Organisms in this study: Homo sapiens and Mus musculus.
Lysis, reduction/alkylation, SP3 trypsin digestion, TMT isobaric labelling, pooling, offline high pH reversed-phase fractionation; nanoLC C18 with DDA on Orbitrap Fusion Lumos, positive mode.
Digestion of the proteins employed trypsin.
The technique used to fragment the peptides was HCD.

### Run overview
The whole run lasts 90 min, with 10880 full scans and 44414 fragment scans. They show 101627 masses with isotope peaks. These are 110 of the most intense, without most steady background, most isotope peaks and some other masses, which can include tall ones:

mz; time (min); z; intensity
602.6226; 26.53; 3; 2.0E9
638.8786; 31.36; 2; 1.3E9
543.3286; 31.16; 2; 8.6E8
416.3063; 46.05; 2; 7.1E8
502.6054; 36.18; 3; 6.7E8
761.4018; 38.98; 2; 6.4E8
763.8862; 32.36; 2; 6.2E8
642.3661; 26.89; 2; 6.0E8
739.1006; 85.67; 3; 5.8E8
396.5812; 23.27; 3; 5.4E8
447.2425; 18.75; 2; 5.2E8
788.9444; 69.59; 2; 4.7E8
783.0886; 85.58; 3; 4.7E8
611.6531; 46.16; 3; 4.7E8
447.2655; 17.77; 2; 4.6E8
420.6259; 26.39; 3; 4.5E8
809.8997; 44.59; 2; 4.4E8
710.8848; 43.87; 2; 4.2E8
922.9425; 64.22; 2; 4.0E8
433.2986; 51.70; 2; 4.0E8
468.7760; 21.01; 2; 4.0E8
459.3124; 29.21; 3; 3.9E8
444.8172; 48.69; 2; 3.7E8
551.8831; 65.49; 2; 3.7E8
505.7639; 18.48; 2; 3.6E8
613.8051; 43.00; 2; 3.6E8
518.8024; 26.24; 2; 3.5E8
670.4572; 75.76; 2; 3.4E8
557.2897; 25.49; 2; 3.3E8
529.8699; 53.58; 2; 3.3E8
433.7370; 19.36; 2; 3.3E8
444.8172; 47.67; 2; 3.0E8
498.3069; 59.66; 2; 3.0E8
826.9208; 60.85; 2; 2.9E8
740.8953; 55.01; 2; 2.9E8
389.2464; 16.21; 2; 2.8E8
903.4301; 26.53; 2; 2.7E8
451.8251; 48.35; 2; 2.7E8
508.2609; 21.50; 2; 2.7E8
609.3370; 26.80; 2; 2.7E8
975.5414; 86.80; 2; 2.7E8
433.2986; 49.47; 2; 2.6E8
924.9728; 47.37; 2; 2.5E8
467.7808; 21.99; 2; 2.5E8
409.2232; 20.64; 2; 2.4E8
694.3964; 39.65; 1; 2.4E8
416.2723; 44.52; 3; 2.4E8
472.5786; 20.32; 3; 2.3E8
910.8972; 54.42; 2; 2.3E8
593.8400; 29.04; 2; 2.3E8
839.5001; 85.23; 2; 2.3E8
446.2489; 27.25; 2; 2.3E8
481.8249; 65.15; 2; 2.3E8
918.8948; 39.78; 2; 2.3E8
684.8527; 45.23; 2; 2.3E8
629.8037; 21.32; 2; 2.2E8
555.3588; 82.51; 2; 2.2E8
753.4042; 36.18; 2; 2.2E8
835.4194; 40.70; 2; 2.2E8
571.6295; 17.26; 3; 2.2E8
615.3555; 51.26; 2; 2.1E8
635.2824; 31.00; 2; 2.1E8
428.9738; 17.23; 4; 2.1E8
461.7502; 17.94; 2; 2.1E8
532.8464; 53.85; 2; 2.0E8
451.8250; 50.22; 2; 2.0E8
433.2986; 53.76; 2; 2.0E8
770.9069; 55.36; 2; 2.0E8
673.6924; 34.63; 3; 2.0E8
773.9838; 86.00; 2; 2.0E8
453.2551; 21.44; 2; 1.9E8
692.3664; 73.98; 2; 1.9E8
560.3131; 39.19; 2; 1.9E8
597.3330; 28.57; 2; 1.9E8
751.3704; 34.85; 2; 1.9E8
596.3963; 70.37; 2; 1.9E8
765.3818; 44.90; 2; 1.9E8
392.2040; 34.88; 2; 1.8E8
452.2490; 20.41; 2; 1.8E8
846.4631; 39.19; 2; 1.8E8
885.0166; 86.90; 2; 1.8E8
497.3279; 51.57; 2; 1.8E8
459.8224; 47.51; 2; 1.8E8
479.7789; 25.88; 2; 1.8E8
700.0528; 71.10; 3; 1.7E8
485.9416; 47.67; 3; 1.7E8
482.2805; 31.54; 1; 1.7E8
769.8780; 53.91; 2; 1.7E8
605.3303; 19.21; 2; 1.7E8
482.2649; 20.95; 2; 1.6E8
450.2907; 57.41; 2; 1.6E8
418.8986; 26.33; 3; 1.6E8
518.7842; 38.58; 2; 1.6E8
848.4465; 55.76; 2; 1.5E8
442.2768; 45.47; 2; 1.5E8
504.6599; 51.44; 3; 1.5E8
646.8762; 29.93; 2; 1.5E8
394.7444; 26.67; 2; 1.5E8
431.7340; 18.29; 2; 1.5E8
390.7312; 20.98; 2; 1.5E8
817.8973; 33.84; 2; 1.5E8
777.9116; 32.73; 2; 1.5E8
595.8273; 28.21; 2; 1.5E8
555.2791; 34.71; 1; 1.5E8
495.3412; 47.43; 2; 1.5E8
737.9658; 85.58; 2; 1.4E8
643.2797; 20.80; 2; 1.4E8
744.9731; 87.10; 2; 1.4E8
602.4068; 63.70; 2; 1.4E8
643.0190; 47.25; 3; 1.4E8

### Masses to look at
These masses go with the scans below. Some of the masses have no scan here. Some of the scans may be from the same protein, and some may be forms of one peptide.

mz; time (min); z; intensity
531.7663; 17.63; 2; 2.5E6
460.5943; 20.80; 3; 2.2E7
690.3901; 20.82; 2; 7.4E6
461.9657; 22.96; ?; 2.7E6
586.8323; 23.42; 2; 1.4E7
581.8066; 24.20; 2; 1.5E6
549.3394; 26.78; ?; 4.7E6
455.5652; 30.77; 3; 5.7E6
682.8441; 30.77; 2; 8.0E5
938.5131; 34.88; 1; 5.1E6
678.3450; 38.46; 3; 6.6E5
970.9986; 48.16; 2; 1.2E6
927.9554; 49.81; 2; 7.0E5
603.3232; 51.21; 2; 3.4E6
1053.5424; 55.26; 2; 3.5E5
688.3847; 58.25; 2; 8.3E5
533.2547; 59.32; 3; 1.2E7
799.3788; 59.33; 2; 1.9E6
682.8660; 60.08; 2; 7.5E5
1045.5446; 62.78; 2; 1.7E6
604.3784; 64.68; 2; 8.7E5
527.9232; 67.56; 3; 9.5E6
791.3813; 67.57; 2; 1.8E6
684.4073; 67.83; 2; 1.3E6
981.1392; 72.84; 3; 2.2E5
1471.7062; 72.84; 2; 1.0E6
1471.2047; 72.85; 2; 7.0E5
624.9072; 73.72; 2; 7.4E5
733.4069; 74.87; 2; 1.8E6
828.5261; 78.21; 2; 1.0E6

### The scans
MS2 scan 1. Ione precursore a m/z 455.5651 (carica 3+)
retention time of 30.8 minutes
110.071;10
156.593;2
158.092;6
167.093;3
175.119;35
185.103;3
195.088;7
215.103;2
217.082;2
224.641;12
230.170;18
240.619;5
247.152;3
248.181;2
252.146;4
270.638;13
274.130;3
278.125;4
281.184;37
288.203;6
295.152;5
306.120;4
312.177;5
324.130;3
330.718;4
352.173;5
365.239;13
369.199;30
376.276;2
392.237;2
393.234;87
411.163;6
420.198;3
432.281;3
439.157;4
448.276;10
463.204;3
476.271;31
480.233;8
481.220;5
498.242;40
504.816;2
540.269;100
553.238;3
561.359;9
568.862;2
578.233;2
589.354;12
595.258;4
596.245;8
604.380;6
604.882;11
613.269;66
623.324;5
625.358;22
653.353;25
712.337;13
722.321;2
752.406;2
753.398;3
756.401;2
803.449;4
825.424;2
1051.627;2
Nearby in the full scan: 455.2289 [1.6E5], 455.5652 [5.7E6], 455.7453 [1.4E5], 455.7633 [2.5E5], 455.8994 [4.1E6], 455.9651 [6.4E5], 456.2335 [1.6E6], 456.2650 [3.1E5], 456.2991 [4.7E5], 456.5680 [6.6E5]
Fragment annotation: Imm-H at 110.071, y2^2+ at 156.593, y1-NH3 at 158.092, int GH-CO at 167.093, y1 at 175.119, y3^2+ at 185.103, int GH at 195.088, int VD at 215.103, tag ion at 230.170, y4-H2O^2+ at 240.619, y2-NH3 at 295.152, int EGH-H2O at 306.120, y2 at 312.177, int EGH at 324.130, y3-NH3 at 352.173, a1 at 365.239, y3 at 369.199, b1 at 393.234, int DEGH at 439.157, b2-CH4SO at 476.271, y4-H2O at 480.233, y4-NH3 at 481.220, y4 at 498.242, b2 at 540.269, b3-CH4SO at 589.354, y5-H2O at 595.258, y5-NH3 at 596.245, y5 at 613.269, a3 at 625.358, b3 at 653.353, y6 at 712.337, b5-CH4SO at 803.449, y7 at 825.424
Best match: [TMT6plex]-YM[Oxidation]IVDEGHR - 99%

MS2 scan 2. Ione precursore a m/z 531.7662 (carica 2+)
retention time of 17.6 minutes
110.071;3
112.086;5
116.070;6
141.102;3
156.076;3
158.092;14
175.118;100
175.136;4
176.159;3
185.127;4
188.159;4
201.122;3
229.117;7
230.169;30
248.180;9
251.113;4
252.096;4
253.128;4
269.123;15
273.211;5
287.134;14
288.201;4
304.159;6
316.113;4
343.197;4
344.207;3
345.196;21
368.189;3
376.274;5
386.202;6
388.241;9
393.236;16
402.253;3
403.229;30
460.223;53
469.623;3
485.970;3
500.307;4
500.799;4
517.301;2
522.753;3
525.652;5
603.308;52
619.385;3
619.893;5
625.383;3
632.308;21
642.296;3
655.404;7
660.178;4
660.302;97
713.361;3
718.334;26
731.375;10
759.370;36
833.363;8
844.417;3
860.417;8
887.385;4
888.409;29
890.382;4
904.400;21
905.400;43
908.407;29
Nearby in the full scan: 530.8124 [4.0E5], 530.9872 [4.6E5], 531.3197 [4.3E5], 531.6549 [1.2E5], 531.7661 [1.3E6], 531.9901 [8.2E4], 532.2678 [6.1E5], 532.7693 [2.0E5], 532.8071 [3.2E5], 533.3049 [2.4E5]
Fragment annotation: Imm-R-NH3 at 112.086, y1-NH3 at 158.092, y1 at 175.118, int EV-CO at 201.122, int EV at 229.117, tag ion at 230.169, y2-NH3 at 287.134, y2 at 304.159, int DAE at 316.113, b1 at 345.196, y3-NH3 at 386.202, y3 at 403.229, b2 at 460.223, y5 at 603.308, a4 at 632.308, b4-H2O at 642.296, b4 at 660.302, y6 at 718.334, a5 at 731.375, b5 at 759.370, a6 at 860.417, b6 at 888.409
Best match: [TMT6plex]-DDAEVER - 95%

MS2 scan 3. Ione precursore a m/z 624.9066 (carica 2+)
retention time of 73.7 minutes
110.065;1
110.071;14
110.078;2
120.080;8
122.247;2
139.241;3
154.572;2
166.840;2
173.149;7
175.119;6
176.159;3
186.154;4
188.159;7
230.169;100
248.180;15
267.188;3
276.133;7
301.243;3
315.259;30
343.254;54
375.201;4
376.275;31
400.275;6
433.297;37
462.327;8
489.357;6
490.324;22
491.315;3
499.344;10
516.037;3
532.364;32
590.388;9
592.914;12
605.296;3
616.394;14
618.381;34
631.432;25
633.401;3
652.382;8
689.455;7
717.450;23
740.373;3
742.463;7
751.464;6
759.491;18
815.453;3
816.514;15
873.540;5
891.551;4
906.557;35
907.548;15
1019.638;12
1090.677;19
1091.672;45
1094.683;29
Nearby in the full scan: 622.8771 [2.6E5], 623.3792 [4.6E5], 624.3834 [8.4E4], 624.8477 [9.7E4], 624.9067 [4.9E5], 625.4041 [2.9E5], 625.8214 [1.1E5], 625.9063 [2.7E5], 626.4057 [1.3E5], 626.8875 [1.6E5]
Fragment annotation: Imm-F at 120.080, tag ion at 230.169, int FQ at 276.133, a1 at 315.259, b1 at 343.254, int FQV at 375.201, y1 at 376.275, y2 at 433.297, a2 at 462.327, b2 at 490.324, y3 at 532.364, a3 at 590.388, precursor-NH3^2+ at 616.394, b3 at 618.381, y4 at 631.432, a4 at 689.455, b4 at 717.450, y5-NH3 at 742.463, y5 at 759.491, b5 at 816.514, b6 at 873.540, y6 at 906.557
Best match: [TMT6plex]-LFQVVGK[TMT6plex] - 99%

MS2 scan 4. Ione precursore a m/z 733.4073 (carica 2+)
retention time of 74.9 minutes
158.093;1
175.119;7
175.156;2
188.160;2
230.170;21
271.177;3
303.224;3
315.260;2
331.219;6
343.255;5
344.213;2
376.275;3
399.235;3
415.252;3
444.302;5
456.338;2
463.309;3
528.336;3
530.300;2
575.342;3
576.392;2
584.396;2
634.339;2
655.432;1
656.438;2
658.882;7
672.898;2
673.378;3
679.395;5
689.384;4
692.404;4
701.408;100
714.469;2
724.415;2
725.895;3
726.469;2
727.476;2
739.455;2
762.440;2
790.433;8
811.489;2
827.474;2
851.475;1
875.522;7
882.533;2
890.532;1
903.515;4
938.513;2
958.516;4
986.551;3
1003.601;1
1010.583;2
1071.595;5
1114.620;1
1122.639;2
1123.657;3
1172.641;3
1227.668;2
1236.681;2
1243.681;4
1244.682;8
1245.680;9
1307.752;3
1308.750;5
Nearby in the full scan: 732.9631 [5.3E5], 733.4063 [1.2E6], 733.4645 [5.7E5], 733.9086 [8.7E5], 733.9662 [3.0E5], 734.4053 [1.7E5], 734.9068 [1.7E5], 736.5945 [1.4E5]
Fragment annotation: y1-NH3 at 158.093, y1 at 175.119, tag ion at 230.170, y2-NH3 at 271.177, a1 at 303.224, b1 at 331.219, y3-NH3 at 399.235, b2 at 444.302, b3 at 575.342, b4 at 689.384, precursor-CH4SO^2+ at 701.408, a5 at 762.440, b5 at 790.433, y7-CH4SO at 827.474, a6 at 875.522, b6 at 903.515, y8-CH4SO at 958.516, b7-CH4SO at 986.551, y9-CH4SO at 1071.595, b8-CH4SO at 1114.620
Best match: [TMT6plex]-TLMNTIM[Oxidation]QLR - 85%
Probably mixed in: [TMT6plex]-LLQAAYLSK[TMT6plex] (2+, m/z 732.96): y1 at 376.275, b2 at 456.338, y2 at 463.309, y3 at 576.392, b3 at 584.396, b4 at 655.432, b5 at 726.469, y4 at 739.455

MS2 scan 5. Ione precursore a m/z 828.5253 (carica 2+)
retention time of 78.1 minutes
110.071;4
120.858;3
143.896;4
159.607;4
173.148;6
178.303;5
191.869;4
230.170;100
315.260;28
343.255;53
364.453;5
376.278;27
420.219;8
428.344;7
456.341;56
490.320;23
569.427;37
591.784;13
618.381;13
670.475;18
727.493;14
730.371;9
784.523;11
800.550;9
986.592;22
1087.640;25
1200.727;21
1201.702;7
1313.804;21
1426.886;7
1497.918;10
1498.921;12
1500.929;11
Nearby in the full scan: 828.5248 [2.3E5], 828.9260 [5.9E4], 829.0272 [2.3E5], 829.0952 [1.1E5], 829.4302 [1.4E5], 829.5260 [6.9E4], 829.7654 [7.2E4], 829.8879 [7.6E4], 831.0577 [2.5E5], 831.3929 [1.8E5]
Fragment annotation: tag ion at 230.170, a1 at 315.260, b1 at 343.255, y1 at 376.278, a2 at 428.344, b2 at 456.341, y2 at 490.320, b3 at 569.427, y3 at 618.381, b4 at 670.475, b5 at 727.493, y7 at 986.592, y8 at 1087.640, y9 at 1200.727, y10 at 1313.804
Best match: [TMT6plex]-ILLTGTPLQNK[TMT6plex] - 50%; else [TMT6plex]-LLLTGTPLQNK[TMT6plex] - 50%

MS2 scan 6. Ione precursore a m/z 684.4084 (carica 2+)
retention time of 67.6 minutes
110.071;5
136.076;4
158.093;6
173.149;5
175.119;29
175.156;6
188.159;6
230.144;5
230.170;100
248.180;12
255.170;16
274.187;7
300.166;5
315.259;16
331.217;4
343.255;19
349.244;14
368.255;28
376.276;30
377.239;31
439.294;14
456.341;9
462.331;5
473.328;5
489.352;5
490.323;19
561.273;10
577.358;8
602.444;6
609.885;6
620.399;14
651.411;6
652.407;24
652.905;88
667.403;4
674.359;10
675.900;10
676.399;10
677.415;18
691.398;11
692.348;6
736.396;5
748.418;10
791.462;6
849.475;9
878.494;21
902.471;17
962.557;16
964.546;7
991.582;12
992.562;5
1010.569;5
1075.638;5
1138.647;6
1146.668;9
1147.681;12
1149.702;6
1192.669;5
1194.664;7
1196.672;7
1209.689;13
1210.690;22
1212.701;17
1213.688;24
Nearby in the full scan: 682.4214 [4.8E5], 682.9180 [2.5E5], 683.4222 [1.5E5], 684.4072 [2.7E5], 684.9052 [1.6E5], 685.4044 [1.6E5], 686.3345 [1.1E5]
Fragment annotation: tag ion at 230.170, a1 at 349.244, y1 at 376.276, b1 at 377.239, a2 at 462.331, b2 at 490.323, b3 at 577.358, y3 at 620.399, precursor-NH3^2+ at 675.900, precursor-NH3^2+ isotope at 676.399, y4 at 677.415, b4 at 691.398, b5 at 748.418, y5 at 791.462, y6 at 878.494, y7 at 991.582
Best match: [TMT6plex]-FISNGPFK[TMT6plex] - 99%

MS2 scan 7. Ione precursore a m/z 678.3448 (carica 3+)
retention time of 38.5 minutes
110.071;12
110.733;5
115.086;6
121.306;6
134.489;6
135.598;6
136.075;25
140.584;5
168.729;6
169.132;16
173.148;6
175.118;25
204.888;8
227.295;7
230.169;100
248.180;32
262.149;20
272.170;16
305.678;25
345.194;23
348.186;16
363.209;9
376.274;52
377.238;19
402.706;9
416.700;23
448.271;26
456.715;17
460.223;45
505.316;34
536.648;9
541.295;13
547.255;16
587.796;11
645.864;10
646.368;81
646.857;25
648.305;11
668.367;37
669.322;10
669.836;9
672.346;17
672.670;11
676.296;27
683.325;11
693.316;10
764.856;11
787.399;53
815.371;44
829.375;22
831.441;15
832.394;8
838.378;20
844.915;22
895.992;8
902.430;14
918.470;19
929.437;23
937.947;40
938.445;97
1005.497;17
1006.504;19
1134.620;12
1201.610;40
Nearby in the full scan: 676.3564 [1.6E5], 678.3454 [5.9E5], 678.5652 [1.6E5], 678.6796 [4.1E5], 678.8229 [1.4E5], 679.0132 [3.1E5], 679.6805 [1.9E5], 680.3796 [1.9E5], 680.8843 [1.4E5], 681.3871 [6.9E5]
Fragment annotation: Imm-Y at 136.075, tag ion at 230.169, b1 at 345.194, y1 at 376.274, b5^2+ at 416.700, b6-NH3^2+ at 456.715, b2 at 460.223, y2 at 505.316, b3 at 547.255, y3 at 668.367, precursor-H2O^3+ at 672.346, precursor-NH3^3+ at 672.670, b4 at 676.296, b10^2+ at 683.325, b11^2+ at 764.856, y11^2+ at 787.399, b5-NH3 at 815.371, b12^2+ at 829.375, y4 at 831.441, b5 at 832.394, y12^2+ at 844.915, y5 at 918.470, b6 at 929.437, y6 at 1005.497, y6 isotope at 1006.504, y8 at 1201.610
Best match: [TMT6plex]-DDSERPVSSYYEK[TMT6plex] - 99%

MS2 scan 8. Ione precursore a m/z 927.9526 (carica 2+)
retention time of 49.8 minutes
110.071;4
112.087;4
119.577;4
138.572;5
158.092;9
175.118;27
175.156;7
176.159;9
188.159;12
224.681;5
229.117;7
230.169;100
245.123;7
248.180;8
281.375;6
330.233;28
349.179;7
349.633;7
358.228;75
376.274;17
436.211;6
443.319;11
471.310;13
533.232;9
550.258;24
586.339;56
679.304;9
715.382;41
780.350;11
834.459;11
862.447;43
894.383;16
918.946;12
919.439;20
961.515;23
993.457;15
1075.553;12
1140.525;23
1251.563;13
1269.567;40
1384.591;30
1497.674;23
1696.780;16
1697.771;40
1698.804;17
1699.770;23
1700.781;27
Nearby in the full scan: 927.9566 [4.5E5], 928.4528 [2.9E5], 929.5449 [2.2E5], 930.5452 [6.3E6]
Fragment annotation: Imm-R-NH3 at 112.087, y1-NH3 at 158.092, y1 at 175.118, int ID at 229.117, tag ion at 230.169, y2-NH3 at 245.123, a1 at 330.233, y3 at 349.179, b1 at 358.228, y4 at 436.211, a2 at 443.319, b2 at 471.310, y5-NH3 at 533.232, y5 at 550.258, b3 at 586.339, y6 at 679.304, b4 at 715.382, y7 at 780.350, b5 at 862.447, y8 at 894.383, precursor-H2O^2+ at 918.946, precursor-NH3^2+ at 919.439, b6 at 961.515, y9 at 993.457, b7 at 1075.553, y10 at 1140.525, y11-H2O at 1251.563, y11 at 1269.567, y12 at 1384.591, y13 at 1497.674
Best match: [TMT6plex]-QIDEFVNTENSSSR - 99%

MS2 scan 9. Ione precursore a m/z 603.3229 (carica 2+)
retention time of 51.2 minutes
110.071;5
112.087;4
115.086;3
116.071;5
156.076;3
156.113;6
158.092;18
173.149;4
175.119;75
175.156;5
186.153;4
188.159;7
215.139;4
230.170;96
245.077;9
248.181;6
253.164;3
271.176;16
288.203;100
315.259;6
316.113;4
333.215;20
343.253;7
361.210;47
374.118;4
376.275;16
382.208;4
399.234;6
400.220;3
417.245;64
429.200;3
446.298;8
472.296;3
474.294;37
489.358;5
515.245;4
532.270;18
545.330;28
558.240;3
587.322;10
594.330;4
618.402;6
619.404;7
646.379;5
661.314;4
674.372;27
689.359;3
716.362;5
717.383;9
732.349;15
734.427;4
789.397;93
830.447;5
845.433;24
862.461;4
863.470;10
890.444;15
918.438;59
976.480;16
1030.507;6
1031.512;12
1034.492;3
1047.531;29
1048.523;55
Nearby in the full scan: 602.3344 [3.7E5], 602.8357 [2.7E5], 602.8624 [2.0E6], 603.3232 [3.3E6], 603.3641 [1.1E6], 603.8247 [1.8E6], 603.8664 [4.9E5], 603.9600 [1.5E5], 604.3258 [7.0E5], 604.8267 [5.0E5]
Fragment annotation: Imm-R-NH3 at 112.087, y1-NH3 at 158.092, y1 at 175.119, tag ion at 230.170, int ED at 245.077, y2-NH3 at 271.176, y2 at 288.203, int AED at 316.113, a1 at 333.215, b1 at 361.210, int EDE at 374.118, y3-H2O at 399.234, y3-NH3 at 400.220, y3 at 417.245, int LAED at 429.200, a2 at 446.298, b2 at 474.294, y4-NH3 at 515.245, y4 at 532.270, b3 at 545.330, a4 at 646.379, y5 at 661.314, b4 at 674.372, y6 at 732.349, b5 at 789.397, y7 at 845.433, a6 at 890.444, b6 at 918.438, b7 at 1031.512
Best match: [TMT6plex]-MLAEDELR - 99%

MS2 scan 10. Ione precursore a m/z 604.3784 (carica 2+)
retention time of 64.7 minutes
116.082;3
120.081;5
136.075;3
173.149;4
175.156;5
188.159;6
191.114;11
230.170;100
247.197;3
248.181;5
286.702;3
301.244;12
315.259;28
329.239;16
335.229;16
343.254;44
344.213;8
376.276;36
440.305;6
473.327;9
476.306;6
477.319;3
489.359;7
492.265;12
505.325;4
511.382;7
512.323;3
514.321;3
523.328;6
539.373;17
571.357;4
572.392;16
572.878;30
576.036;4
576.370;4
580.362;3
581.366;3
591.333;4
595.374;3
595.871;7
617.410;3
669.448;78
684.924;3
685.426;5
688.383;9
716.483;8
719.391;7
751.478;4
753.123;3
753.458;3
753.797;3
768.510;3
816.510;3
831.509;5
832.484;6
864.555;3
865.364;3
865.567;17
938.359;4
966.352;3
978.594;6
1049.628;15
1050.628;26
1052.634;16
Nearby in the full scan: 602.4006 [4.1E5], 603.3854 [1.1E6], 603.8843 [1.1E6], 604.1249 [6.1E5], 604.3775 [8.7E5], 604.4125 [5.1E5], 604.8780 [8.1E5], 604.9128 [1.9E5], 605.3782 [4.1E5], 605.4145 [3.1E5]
Fragment annotation: none
Best match: no confident match

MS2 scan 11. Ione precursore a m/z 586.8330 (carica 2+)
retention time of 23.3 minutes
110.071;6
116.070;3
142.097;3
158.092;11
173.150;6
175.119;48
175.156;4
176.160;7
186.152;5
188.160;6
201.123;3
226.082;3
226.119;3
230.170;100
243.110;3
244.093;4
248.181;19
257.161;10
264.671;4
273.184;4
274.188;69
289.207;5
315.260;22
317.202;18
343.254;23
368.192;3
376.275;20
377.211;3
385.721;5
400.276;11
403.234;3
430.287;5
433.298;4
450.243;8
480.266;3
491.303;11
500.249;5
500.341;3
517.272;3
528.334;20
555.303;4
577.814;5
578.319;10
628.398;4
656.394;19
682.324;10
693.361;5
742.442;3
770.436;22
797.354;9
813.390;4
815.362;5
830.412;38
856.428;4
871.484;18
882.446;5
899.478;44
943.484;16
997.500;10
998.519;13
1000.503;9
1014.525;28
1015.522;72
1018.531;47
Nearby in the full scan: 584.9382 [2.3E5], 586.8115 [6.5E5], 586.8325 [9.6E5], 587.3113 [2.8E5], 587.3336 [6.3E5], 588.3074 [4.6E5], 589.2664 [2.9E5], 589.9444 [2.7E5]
Fragment annotation: y1-NH3 at 158.092, y1 at 175.119, int NE-H2O at 226.082, tag ion at 230.170, int QN at 243.110, int NE at 244.093, y2-NH3 at 257.161, y2 at 274.188, a1 at 315.260, b1 at 343.254, b2 at 400.276, y3 at 403.234, y4-NH3 at 500.249, a3 at 500.341, y4 at 517.272, b3 at 528.334, precursor-NH3^2+ at 578.319, a4 at 628.398, b4 at 656.394, a5 at 742.442, b5 at 770.436, y7-NH3 at 813.390, y7 at 830.412, a6 at 871.484, b6-NH3 at 882.446, b6 at 899.478
Best match: [TMT6plex]-IGQQNEVR - 99%

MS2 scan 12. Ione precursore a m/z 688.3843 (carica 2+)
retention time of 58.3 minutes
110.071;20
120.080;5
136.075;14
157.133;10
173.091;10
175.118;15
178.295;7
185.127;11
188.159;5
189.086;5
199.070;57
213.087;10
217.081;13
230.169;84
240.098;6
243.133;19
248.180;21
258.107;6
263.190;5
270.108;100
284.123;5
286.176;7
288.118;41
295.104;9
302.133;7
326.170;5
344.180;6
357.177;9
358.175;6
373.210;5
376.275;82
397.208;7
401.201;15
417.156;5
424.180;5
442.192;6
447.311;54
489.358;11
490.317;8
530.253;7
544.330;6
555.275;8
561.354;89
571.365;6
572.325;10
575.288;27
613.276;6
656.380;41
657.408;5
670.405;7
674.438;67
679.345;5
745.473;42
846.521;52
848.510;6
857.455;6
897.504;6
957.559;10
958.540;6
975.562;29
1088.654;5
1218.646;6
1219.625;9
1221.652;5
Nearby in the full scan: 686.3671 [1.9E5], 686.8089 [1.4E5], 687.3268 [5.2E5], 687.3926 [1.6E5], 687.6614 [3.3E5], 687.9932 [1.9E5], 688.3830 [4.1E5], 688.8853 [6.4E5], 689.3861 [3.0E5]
Fragment annotation: int AL-CO at 157.133, int TA at 173.091, int AL at 185.127, a2 at 189.086, b2-H2O at 199.070, b2 at 217.081, tag ion at 230.169, int LE at 243.133, b3-H2O at 270.108, int ETA-H2O at 284.123, int TAL at 286.176, b3 at 288.118, int ETA at 302.133, int LET-H2O at 326.170, int LET at 344.180, a4 at 373.210, y1 at 376.275, b4 at 401.201, y2 at 447.311, y3-NH3 at 544.330, y3 at 561.354, b6-H2O at 613.276, y4-NH3 at 657.408, y4 at 674.438, y5 at 745.473, y6 at 846.521, y7-H2O at 957.559, y7-NH3 at 958.540, y7 at 975.562, y8 at 1088.654
Best match: DTALETALNAK[TMT6plex] - 99%

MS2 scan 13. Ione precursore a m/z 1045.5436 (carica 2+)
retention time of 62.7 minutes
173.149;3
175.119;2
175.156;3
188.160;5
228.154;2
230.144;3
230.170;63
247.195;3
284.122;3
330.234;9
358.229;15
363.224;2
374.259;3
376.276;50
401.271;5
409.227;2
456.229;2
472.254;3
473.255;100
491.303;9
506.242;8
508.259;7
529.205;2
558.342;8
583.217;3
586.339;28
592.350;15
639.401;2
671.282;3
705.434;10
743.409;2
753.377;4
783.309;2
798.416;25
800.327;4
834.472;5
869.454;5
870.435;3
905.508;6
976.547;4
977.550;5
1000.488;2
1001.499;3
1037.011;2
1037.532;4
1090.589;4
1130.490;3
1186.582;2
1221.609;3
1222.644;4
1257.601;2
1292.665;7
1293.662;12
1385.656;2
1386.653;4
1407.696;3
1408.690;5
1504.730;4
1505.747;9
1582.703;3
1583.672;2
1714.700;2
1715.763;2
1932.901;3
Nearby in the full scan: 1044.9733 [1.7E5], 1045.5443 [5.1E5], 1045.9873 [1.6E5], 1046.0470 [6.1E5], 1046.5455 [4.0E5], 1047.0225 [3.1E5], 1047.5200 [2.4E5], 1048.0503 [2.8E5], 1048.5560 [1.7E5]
Fragment annotation: tag ion at 230.170, int PN[Deamidated]A at 284.122, a1 at 330.234, b1 at 358.229, y1 at 376.276, b2-NH3 at 456.229, b2 at 473.255, y2 at 491.303, int PN[Deamidated]AMN at 529.205, a3 at 558.342, b3 at 586.339, y3 at 592.350, y4 at 705.434, b5 at 798.416, y5 at 834.472, b6 at 869.454, y6 at 905.508, y7 at 976.547, y7 isotope at 977.550, b7 at 1000.488, y8 at 1090.589, y10 at 1292.665, b11 at 1385.656, b11 isotope at 1386.653, y11 at 1407.696, y11 isotope at 1408.690, y12 at 1504.730
Best match: [TMT6plex]-QDLPN[Deamidated]AMNAAEITDK[TMT6plex] - 99%

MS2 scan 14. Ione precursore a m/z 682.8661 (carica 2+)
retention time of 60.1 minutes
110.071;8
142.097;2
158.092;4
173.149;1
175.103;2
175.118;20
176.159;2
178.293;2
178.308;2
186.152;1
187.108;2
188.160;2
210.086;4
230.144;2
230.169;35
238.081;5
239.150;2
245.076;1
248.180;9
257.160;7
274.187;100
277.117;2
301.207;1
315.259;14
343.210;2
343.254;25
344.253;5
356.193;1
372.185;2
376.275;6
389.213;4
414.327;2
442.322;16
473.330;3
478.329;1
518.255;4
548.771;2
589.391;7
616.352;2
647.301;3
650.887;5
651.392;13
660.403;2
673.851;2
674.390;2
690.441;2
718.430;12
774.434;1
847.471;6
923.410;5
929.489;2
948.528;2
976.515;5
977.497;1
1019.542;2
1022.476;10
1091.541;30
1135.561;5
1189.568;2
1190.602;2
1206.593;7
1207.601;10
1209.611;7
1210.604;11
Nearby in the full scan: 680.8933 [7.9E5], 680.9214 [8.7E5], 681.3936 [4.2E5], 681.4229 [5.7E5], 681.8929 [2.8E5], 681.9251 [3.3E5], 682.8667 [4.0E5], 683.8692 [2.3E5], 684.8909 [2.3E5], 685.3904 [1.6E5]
Fragment annotation: y1-NH3 at 158.092, y1 at 175.118, tag ion at 230.169, int ED at 245.076, y2-NH3 at 257.160, y2 at 274.187, int FE at 277.117, a1 at 315.259, b1 at 343.254, y3-NH3 at 372.185, y3 at 389.213, a2 at 414.327, b2 at 442.322, y4 at 518.255, b3 at 589.391, y5 at 647.301, a4 at 690.441, b4 at 718.430, b5 at 847.471, y7 at 923.410, b6 at 976.515, y8 at 1022.476, b7 at 1091.541, b8 at 1190.602
Best match: [TMT6plex]-IVFEEEDVR - 99%

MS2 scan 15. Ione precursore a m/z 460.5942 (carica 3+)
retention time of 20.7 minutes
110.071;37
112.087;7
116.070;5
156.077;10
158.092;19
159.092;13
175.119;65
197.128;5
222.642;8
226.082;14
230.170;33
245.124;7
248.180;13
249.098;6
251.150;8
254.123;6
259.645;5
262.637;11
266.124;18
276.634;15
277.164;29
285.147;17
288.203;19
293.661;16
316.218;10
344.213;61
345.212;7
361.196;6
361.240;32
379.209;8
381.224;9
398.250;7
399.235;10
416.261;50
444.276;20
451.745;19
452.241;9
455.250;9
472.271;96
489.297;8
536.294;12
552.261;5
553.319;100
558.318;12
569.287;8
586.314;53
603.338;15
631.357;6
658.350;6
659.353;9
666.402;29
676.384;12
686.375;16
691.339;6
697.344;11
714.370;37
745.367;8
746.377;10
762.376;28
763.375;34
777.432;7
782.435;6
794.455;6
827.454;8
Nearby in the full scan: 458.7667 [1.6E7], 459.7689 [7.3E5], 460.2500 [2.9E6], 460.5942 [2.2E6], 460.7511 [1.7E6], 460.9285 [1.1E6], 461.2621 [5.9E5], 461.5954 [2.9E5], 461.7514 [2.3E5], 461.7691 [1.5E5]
Fragment annotation: Imm-H at 110.071, Imm-R-NH3 at 112.087, y1-NH3 at 158.092, y1 at 175.119, tag ion at 230.170, int LH at 251.150, int HQ at 266.124, y4^2+ at 277.164, y2 at 288.203, a1 at 316.218, b1 at 344.213, int QLH at 379.209, y3-H2O at 398.250, y3-NH3 at 399.235, y3 at 416.261, a2 at 444.276, b2 at 472.271, y4-NH3 at 536.294, y4 at 553.319, a3 at 558.318, b3-NH3 at 569.287, b3 at 586.314, b8^2+ at 603.338, y5 at 666.402, a4 at 686.375, b4-NH3 at 697.344, b4 at 714.370, y6-NH3 at 777.432, y6 at 794.455, b5 at 827.454
Best match: [TMT6plex]-NQNQLHQLR - 99%

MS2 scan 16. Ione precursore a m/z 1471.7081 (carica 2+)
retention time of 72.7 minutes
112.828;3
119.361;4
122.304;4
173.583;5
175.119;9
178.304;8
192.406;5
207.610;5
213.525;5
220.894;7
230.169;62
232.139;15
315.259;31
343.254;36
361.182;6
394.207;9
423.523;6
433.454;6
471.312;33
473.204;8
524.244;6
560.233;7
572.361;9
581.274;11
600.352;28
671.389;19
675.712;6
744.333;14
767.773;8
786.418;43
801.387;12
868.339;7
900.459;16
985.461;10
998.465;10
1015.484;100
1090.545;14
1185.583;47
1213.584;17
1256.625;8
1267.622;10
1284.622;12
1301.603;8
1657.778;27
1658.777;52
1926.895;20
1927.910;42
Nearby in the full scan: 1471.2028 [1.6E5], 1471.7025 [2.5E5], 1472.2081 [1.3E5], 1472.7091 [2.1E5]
Fragment annotation: y1 at 175.119, tag ion at 230.169, y2 at 232.139, a1 at 315.259, b1 at 343.254, y3 at 361.182, b2 at 471.312, int PPYD at 473.204, y4 at 524.244, int PPYDS at 560.233, a3 at 572.361, b3 at 600.352, b4 at 671.389, y6 at 744.333, b5 at 786.418, b6 at 900.459, y8 at 985.461, b7-NH3 at 998.465, b7 at 1015.484, y10 at 1185.583, b9 at 1213.584, a10 at 1256.625, b10 at 1284.622, y14 at 1657.778, y14 isotope at 1658.777
Best match: [TMT6plex]-IQEADNDPTAPPYDSIQIYGYEGR isolated at M+1 - 99%

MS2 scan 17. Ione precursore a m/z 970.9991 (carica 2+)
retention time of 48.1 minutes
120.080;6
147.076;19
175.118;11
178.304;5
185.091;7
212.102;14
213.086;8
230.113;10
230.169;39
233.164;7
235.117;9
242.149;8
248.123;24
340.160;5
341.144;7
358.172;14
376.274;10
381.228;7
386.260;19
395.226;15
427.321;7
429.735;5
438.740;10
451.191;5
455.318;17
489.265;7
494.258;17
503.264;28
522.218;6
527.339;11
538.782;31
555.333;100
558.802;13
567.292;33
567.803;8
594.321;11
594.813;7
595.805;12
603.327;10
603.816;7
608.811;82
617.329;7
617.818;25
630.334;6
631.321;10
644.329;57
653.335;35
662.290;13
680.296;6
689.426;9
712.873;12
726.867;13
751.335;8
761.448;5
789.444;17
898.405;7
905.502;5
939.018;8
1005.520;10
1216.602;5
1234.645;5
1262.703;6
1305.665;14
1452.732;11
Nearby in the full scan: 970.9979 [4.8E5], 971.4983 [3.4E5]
Fragment annotation: none
Best match: not identified

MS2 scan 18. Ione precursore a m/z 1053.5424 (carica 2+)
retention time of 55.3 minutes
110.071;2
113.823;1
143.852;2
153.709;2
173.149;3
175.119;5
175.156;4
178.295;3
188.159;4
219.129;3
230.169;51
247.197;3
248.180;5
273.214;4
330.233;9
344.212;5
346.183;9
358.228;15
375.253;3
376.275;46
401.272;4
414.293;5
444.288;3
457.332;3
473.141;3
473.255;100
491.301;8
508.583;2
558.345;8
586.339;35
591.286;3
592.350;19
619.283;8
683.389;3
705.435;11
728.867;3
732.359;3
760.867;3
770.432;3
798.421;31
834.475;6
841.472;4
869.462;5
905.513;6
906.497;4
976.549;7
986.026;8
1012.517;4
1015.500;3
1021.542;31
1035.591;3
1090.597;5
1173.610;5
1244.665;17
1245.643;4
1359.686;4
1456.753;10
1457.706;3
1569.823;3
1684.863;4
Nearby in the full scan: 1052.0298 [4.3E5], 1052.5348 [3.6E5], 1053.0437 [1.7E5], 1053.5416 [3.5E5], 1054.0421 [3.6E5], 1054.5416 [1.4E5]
Against scan 13, the neutral mass is about 16.00 Da heavier. Recurring here: that scan's y1, y2, y3, y4, y5, y6, y7 and y8.
Fragment annotation: tag ion at 230.169, a1 at 330.233, b1 at 358.228, y1 at 376.275, b2 at 473.255, y2 at 491.301, a3 at 558.345, b3 at 586.339, y3 at 592.350, b4 at 683.389, y4 at 705.435, b5 at 798.421, y5 at 834.475, b6 at 869.462, y6 at 905.513, y7 at 976.549, precursor-CH4SO^2+ at 1021.542, y8 at 1090.597, y10-CH4SO at 1244.665, y11-CH4SO at 1359.686, y12-CH4SO at 1456.753, y13-CH4SO at 1569.823, y14-CH4SO at 1684.863
Best match: [TMT6plex]-QDLPN[Deamidated]AM[Oxidation]NAAEITDK[TMT6plex] - 99%

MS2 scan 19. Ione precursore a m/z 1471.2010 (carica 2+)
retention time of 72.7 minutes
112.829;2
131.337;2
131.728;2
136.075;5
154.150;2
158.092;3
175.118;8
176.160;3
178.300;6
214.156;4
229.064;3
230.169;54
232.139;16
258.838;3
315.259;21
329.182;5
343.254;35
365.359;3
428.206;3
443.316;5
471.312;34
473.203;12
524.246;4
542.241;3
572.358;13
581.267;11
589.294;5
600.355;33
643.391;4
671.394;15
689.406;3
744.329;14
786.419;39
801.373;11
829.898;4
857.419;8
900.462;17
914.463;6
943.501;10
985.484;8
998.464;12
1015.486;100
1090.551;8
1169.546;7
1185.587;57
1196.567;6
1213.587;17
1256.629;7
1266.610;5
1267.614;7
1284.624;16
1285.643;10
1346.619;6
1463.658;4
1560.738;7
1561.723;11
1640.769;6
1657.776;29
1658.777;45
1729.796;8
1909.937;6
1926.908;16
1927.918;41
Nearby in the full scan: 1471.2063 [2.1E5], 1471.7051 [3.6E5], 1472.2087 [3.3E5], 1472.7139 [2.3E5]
Fragment annotation: Imm-Y at 136.075, y1-NH3 at 158.092, y1 at 175.118, tag ion at 230.169, y2 at 232.139, a1 at 315.259, int SIQ at 329.182, b1 at 343.254, a2 at 443.316, b2 at 471.312, int PPYD at 473.203, y4 at 524.246, a3 at 572.358, y5 at 581.267, b3 at 600.355, b4 at 671.394, y6 at 744.329, b5 at 786.419, y7 at 857.419, b6 at 900.462, b7-NH3 at 998.464, b7 at 1015.486, y10 at 1185.587, b9-NH3 at 1196.567, b9 at 1213.587, a10 at 1256.629, b10-H2O at 1266.610, b10-H2O isotope at 1267.614, b10 at 1284.624, y13 at 1560.738, y14-NH3 at 1640.769, y14 at 1657.776, y14 isotope at 1658.777, y17 at 1926.908
Best match: [TMT6plex]-IQEADNDPTAPPYDSIQIYGYEGR - 99%

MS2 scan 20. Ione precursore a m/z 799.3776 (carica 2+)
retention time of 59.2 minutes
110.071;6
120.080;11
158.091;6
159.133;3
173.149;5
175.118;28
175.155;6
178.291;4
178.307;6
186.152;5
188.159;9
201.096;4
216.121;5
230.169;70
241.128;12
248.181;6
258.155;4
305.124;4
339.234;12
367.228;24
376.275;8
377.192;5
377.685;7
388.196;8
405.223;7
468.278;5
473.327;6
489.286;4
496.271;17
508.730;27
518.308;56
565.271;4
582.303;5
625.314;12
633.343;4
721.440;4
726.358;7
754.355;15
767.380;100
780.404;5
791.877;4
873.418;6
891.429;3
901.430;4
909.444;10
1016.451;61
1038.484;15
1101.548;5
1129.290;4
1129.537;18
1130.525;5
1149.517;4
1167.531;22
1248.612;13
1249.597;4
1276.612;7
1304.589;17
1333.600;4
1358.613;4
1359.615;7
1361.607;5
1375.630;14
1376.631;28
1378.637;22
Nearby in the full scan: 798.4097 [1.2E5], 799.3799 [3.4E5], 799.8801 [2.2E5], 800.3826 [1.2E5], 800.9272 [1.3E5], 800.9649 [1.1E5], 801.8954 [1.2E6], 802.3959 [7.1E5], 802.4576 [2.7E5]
Fragment annotation: Imm-H at 110.071, Imm-F at 120.080, y1-NH3 at 158.091, y1 at 175.118, tag ion at 230.169, y2-CH4SO at 258.155, y2-NH3 at 305.124, a1 at 339.234, b1 at 367.228, y3-CH4SO at 405.223, a2 at 468.278, b2 at 496.271, b6^2+ at 508.730, y4-CH4SO at 518.308, b7^2+ at 565.271, y4 at 582.303, b3 at 625.314, a4 at 726.358, b4 at 754.355, precursor-CH4SO^2+ at 767.380, y6-CH4SO at 780.404, b5 at 901.430, y7-CH4SO at 909.444, b6 at 1016.451, y8-CH4SO at 1038.484, b7 at 1129.537, y9-CH4SO at 1167.531, a8 at 1248.612, b8 at 1276.612
Best match: [TMT6plex]-HEEEFDLFM[Oxidation]R - 99%

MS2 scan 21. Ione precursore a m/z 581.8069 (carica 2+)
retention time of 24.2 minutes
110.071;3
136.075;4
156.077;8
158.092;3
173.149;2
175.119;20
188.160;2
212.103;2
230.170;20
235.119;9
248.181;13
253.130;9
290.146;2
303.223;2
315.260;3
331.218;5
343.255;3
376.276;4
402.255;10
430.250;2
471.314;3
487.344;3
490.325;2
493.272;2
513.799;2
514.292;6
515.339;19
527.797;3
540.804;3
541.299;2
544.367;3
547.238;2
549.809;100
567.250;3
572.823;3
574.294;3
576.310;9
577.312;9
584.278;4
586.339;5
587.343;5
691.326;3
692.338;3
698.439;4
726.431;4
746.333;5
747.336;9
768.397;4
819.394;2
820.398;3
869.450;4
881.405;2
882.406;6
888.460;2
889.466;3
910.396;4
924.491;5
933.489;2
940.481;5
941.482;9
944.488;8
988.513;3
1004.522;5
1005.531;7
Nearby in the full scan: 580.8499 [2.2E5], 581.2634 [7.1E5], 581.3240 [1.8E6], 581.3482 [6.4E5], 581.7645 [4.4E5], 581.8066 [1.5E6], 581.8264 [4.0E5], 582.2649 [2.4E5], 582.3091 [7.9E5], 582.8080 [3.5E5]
Fragment annotation: y1-NH3 at 158.092, y1 at 175.119, tag ion at 230.170, y2 at 290.146, a1 at 303.223, b1 at 331.218, b2 at 402.255, a3 at 487.344, b3 at 515.339, precursor-CH4SO^2+ at 549.809, y5-CH4SO at 584.278, a5 at 698.439, b5 at 726.431, y7-CH4SO at 768.397
Best match: [TMT6plex]-TALPNM[Oxidation]DR - 90%; else [TMT6plex]-TAIPNM[Oxidation]DR - 10%

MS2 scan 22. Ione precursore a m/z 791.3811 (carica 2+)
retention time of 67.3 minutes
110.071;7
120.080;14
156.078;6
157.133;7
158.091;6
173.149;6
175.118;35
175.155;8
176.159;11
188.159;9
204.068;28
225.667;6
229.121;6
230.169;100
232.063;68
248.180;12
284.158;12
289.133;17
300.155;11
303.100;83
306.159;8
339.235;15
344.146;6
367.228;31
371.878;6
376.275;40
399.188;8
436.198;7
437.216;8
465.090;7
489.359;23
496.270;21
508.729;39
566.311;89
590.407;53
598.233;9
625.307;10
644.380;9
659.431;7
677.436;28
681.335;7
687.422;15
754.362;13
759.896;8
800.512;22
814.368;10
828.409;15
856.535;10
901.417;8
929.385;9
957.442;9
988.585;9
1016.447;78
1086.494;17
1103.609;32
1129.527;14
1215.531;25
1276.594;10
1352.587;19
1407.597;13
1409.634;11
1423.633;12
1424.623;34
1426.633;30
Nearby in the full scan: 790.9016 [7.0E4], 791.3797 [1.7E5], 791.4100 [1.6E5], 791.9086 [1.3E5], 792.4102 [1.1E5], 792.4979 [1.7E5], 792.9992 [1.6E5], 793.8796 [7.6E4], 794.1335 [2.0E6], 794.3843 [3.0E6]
Compared with scan 20, this peptide measures about 15.99 Da lighter. Shared peaks include scan 20's b3, b4, b5, b6, b6^2+, b7, b8 and y1. Moved by the same mass: scan 20's y4 to 566.311.
Fragment annotation: Imm-H at 110.071, Imm-F at 120.080, y1-NH3 at 158.091, y1 at 175.118, tag ion at 230.169, y2-NH3 at 289.133, y2 at 306.159, a1 at 339.235, b1 at 367.228, y3-NH3 at 436.198, b2 at 496.270, b6^2+ at 508.729, y4 at 566.311, b3 at 625.307, y5 at 681.335, b4 at 754.362, y6 at 828.409, b5 at 901.417, y7 at 957.442, b6 at 1016.447, y8 at 1086.494, b7 at 1129.527, y9 at 1215.531, b8 at 1276.594
Best match: [TMT6plex]-HEEEFDLFMR - 99%

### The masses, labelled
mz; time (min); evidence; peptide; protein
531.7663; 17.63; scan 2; [TMT6plex]-DDAEVER; Smarca4 (or a close relative)
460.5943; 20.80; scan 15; [TMT6plex]-NQNQLHQLR; Smarca4
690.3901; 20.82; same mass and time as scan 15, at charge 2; [TMT6plex]-NQNQLHQLR; Smarca4
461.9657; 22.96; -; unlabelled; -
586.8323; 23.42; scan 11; [TMT6plex]-IGQQNEVR; Smarca4 (or a close relative)
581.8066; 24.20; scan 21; [TMT6plex]-TALPNM[Oxidation]DR; Cdh11 (or a close relative)
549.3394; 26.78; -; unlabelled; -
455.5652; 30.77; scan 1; [TMT6plex]-YM[Oxidation]IVDEGHR; Smarca4 (or a close relative)
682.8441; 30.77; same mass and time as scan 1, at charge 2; [TMT6plex]-YM[Oxidation]IVDEGHR; Smarca4 (or a close relative)
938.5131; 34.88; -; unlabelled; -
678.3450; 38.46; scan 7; [TMT6plex]-DDSERPVSSYYEK[TMT6plex]; Ahi1
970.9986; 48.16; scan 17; unlabelled; -
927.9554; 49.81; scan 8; [TMT6plex]-QIDEFVNTENSSSR; Ahi1
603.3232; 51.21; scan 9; [TMT6plex]-MLAEDELR; Arf1 (or a close relative)
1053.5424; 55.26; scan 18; [TMT6plex]-QDLPN[Deamidated]AM[Oxidation]NAAEITDK[TMT6plex]; Arf1 (or a close relative)
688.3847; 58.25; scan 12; DTALETALNAK[TMT6plex]; Smarca4
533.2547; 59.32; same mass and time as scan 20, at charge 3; [TMT6plex]-HEEEFDLFM[Oxidation]R; Smarca4
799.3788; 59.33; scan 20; [TMT6plex]-HEEEFDLFM[Oxidation]R; Smarca4
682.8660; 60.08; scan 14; [TMT6plex]-IVFEEEDVR; Cdh11
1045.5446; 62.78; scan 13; [TMT6plex]-QDLPN[Deamidated]AMNAAEITDK[TMT6plex]; Arf1 (or a close relative)
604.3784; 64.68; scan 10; unlabelled; -
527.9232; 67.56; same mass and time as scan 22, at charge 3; [TMT6plex]-HEEEFDLFMR; Smarca4
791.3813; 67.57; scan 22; [TMT6plex]-HEEEFDLFMR; Smarca4
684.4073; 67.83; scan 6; [TMT6plex]-FISNGPFK[TMT6plex]; Cdh11
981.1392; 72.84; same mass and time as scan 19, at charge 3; [TMT6plex]-IQEADNDPTAPPYDSIQIYGYEGR; Cdh11
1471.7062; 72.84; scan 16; [TMT6plex]-IQEADNDPTAPPYDSIQIYGYEGR isolated at M+1; Cdh11
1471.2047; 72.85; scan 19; [TMT6plex]-IQEADNDPTAPPYDSIQIYGYEGR; Cdh11
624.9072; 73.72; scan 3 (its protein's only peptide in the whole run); [TMT6plex]-LFQVVGK[TMT6plex]; Tmem175 (rests on one peptide)
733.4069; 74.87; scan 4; [TMT6plex]-TLMNTIM[Oxidation]QLR; Smarca4 (or a close relative)
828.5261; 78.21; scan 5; [TMT6plex]-ILLTGTPLQNK[TMT6plex] (I or L uncertain); Smarca4 (or a close relative)

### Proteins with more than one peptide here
- Scans 1, 2, 4, 5, 11, 12, 15, 20 and 22: 8 peptides of SWI/SNF-related matrix-associated actin-dependent regulator of chromatin subfamily A member 4 (Smarca4, Q3TKT4). These scans cover residues 173-181, 427-437, 877-885, 907-917, 1034-1043, 1193-1200, 1276-1285 and 1317-1323 of its 1613 residues. 5 of the peptides could also come from a close relative.
- Scans 6, 14, 16, 19 and 21: 4 peptides of Cadherin-11 (Cdh11, P55288). These scans cover residues 219-226, 358-365, 649-657 and 725-748 of its 796 residues. 1 of the peptides could also come from a close relative.
- Scans 7 and 8: 2 peptides of Jouberin (Ahi1, Q8K3E5). These scans cover residues 232-244 and 812-825 of its 1047 residues.
- Scans 9, 13 and 18: 2 peptides of ADP-ribosylation factor 1 (Arf1, P84078). These scans cover residues 110-117 and 128-142 of its 181 residues. Each could also come from a close relative.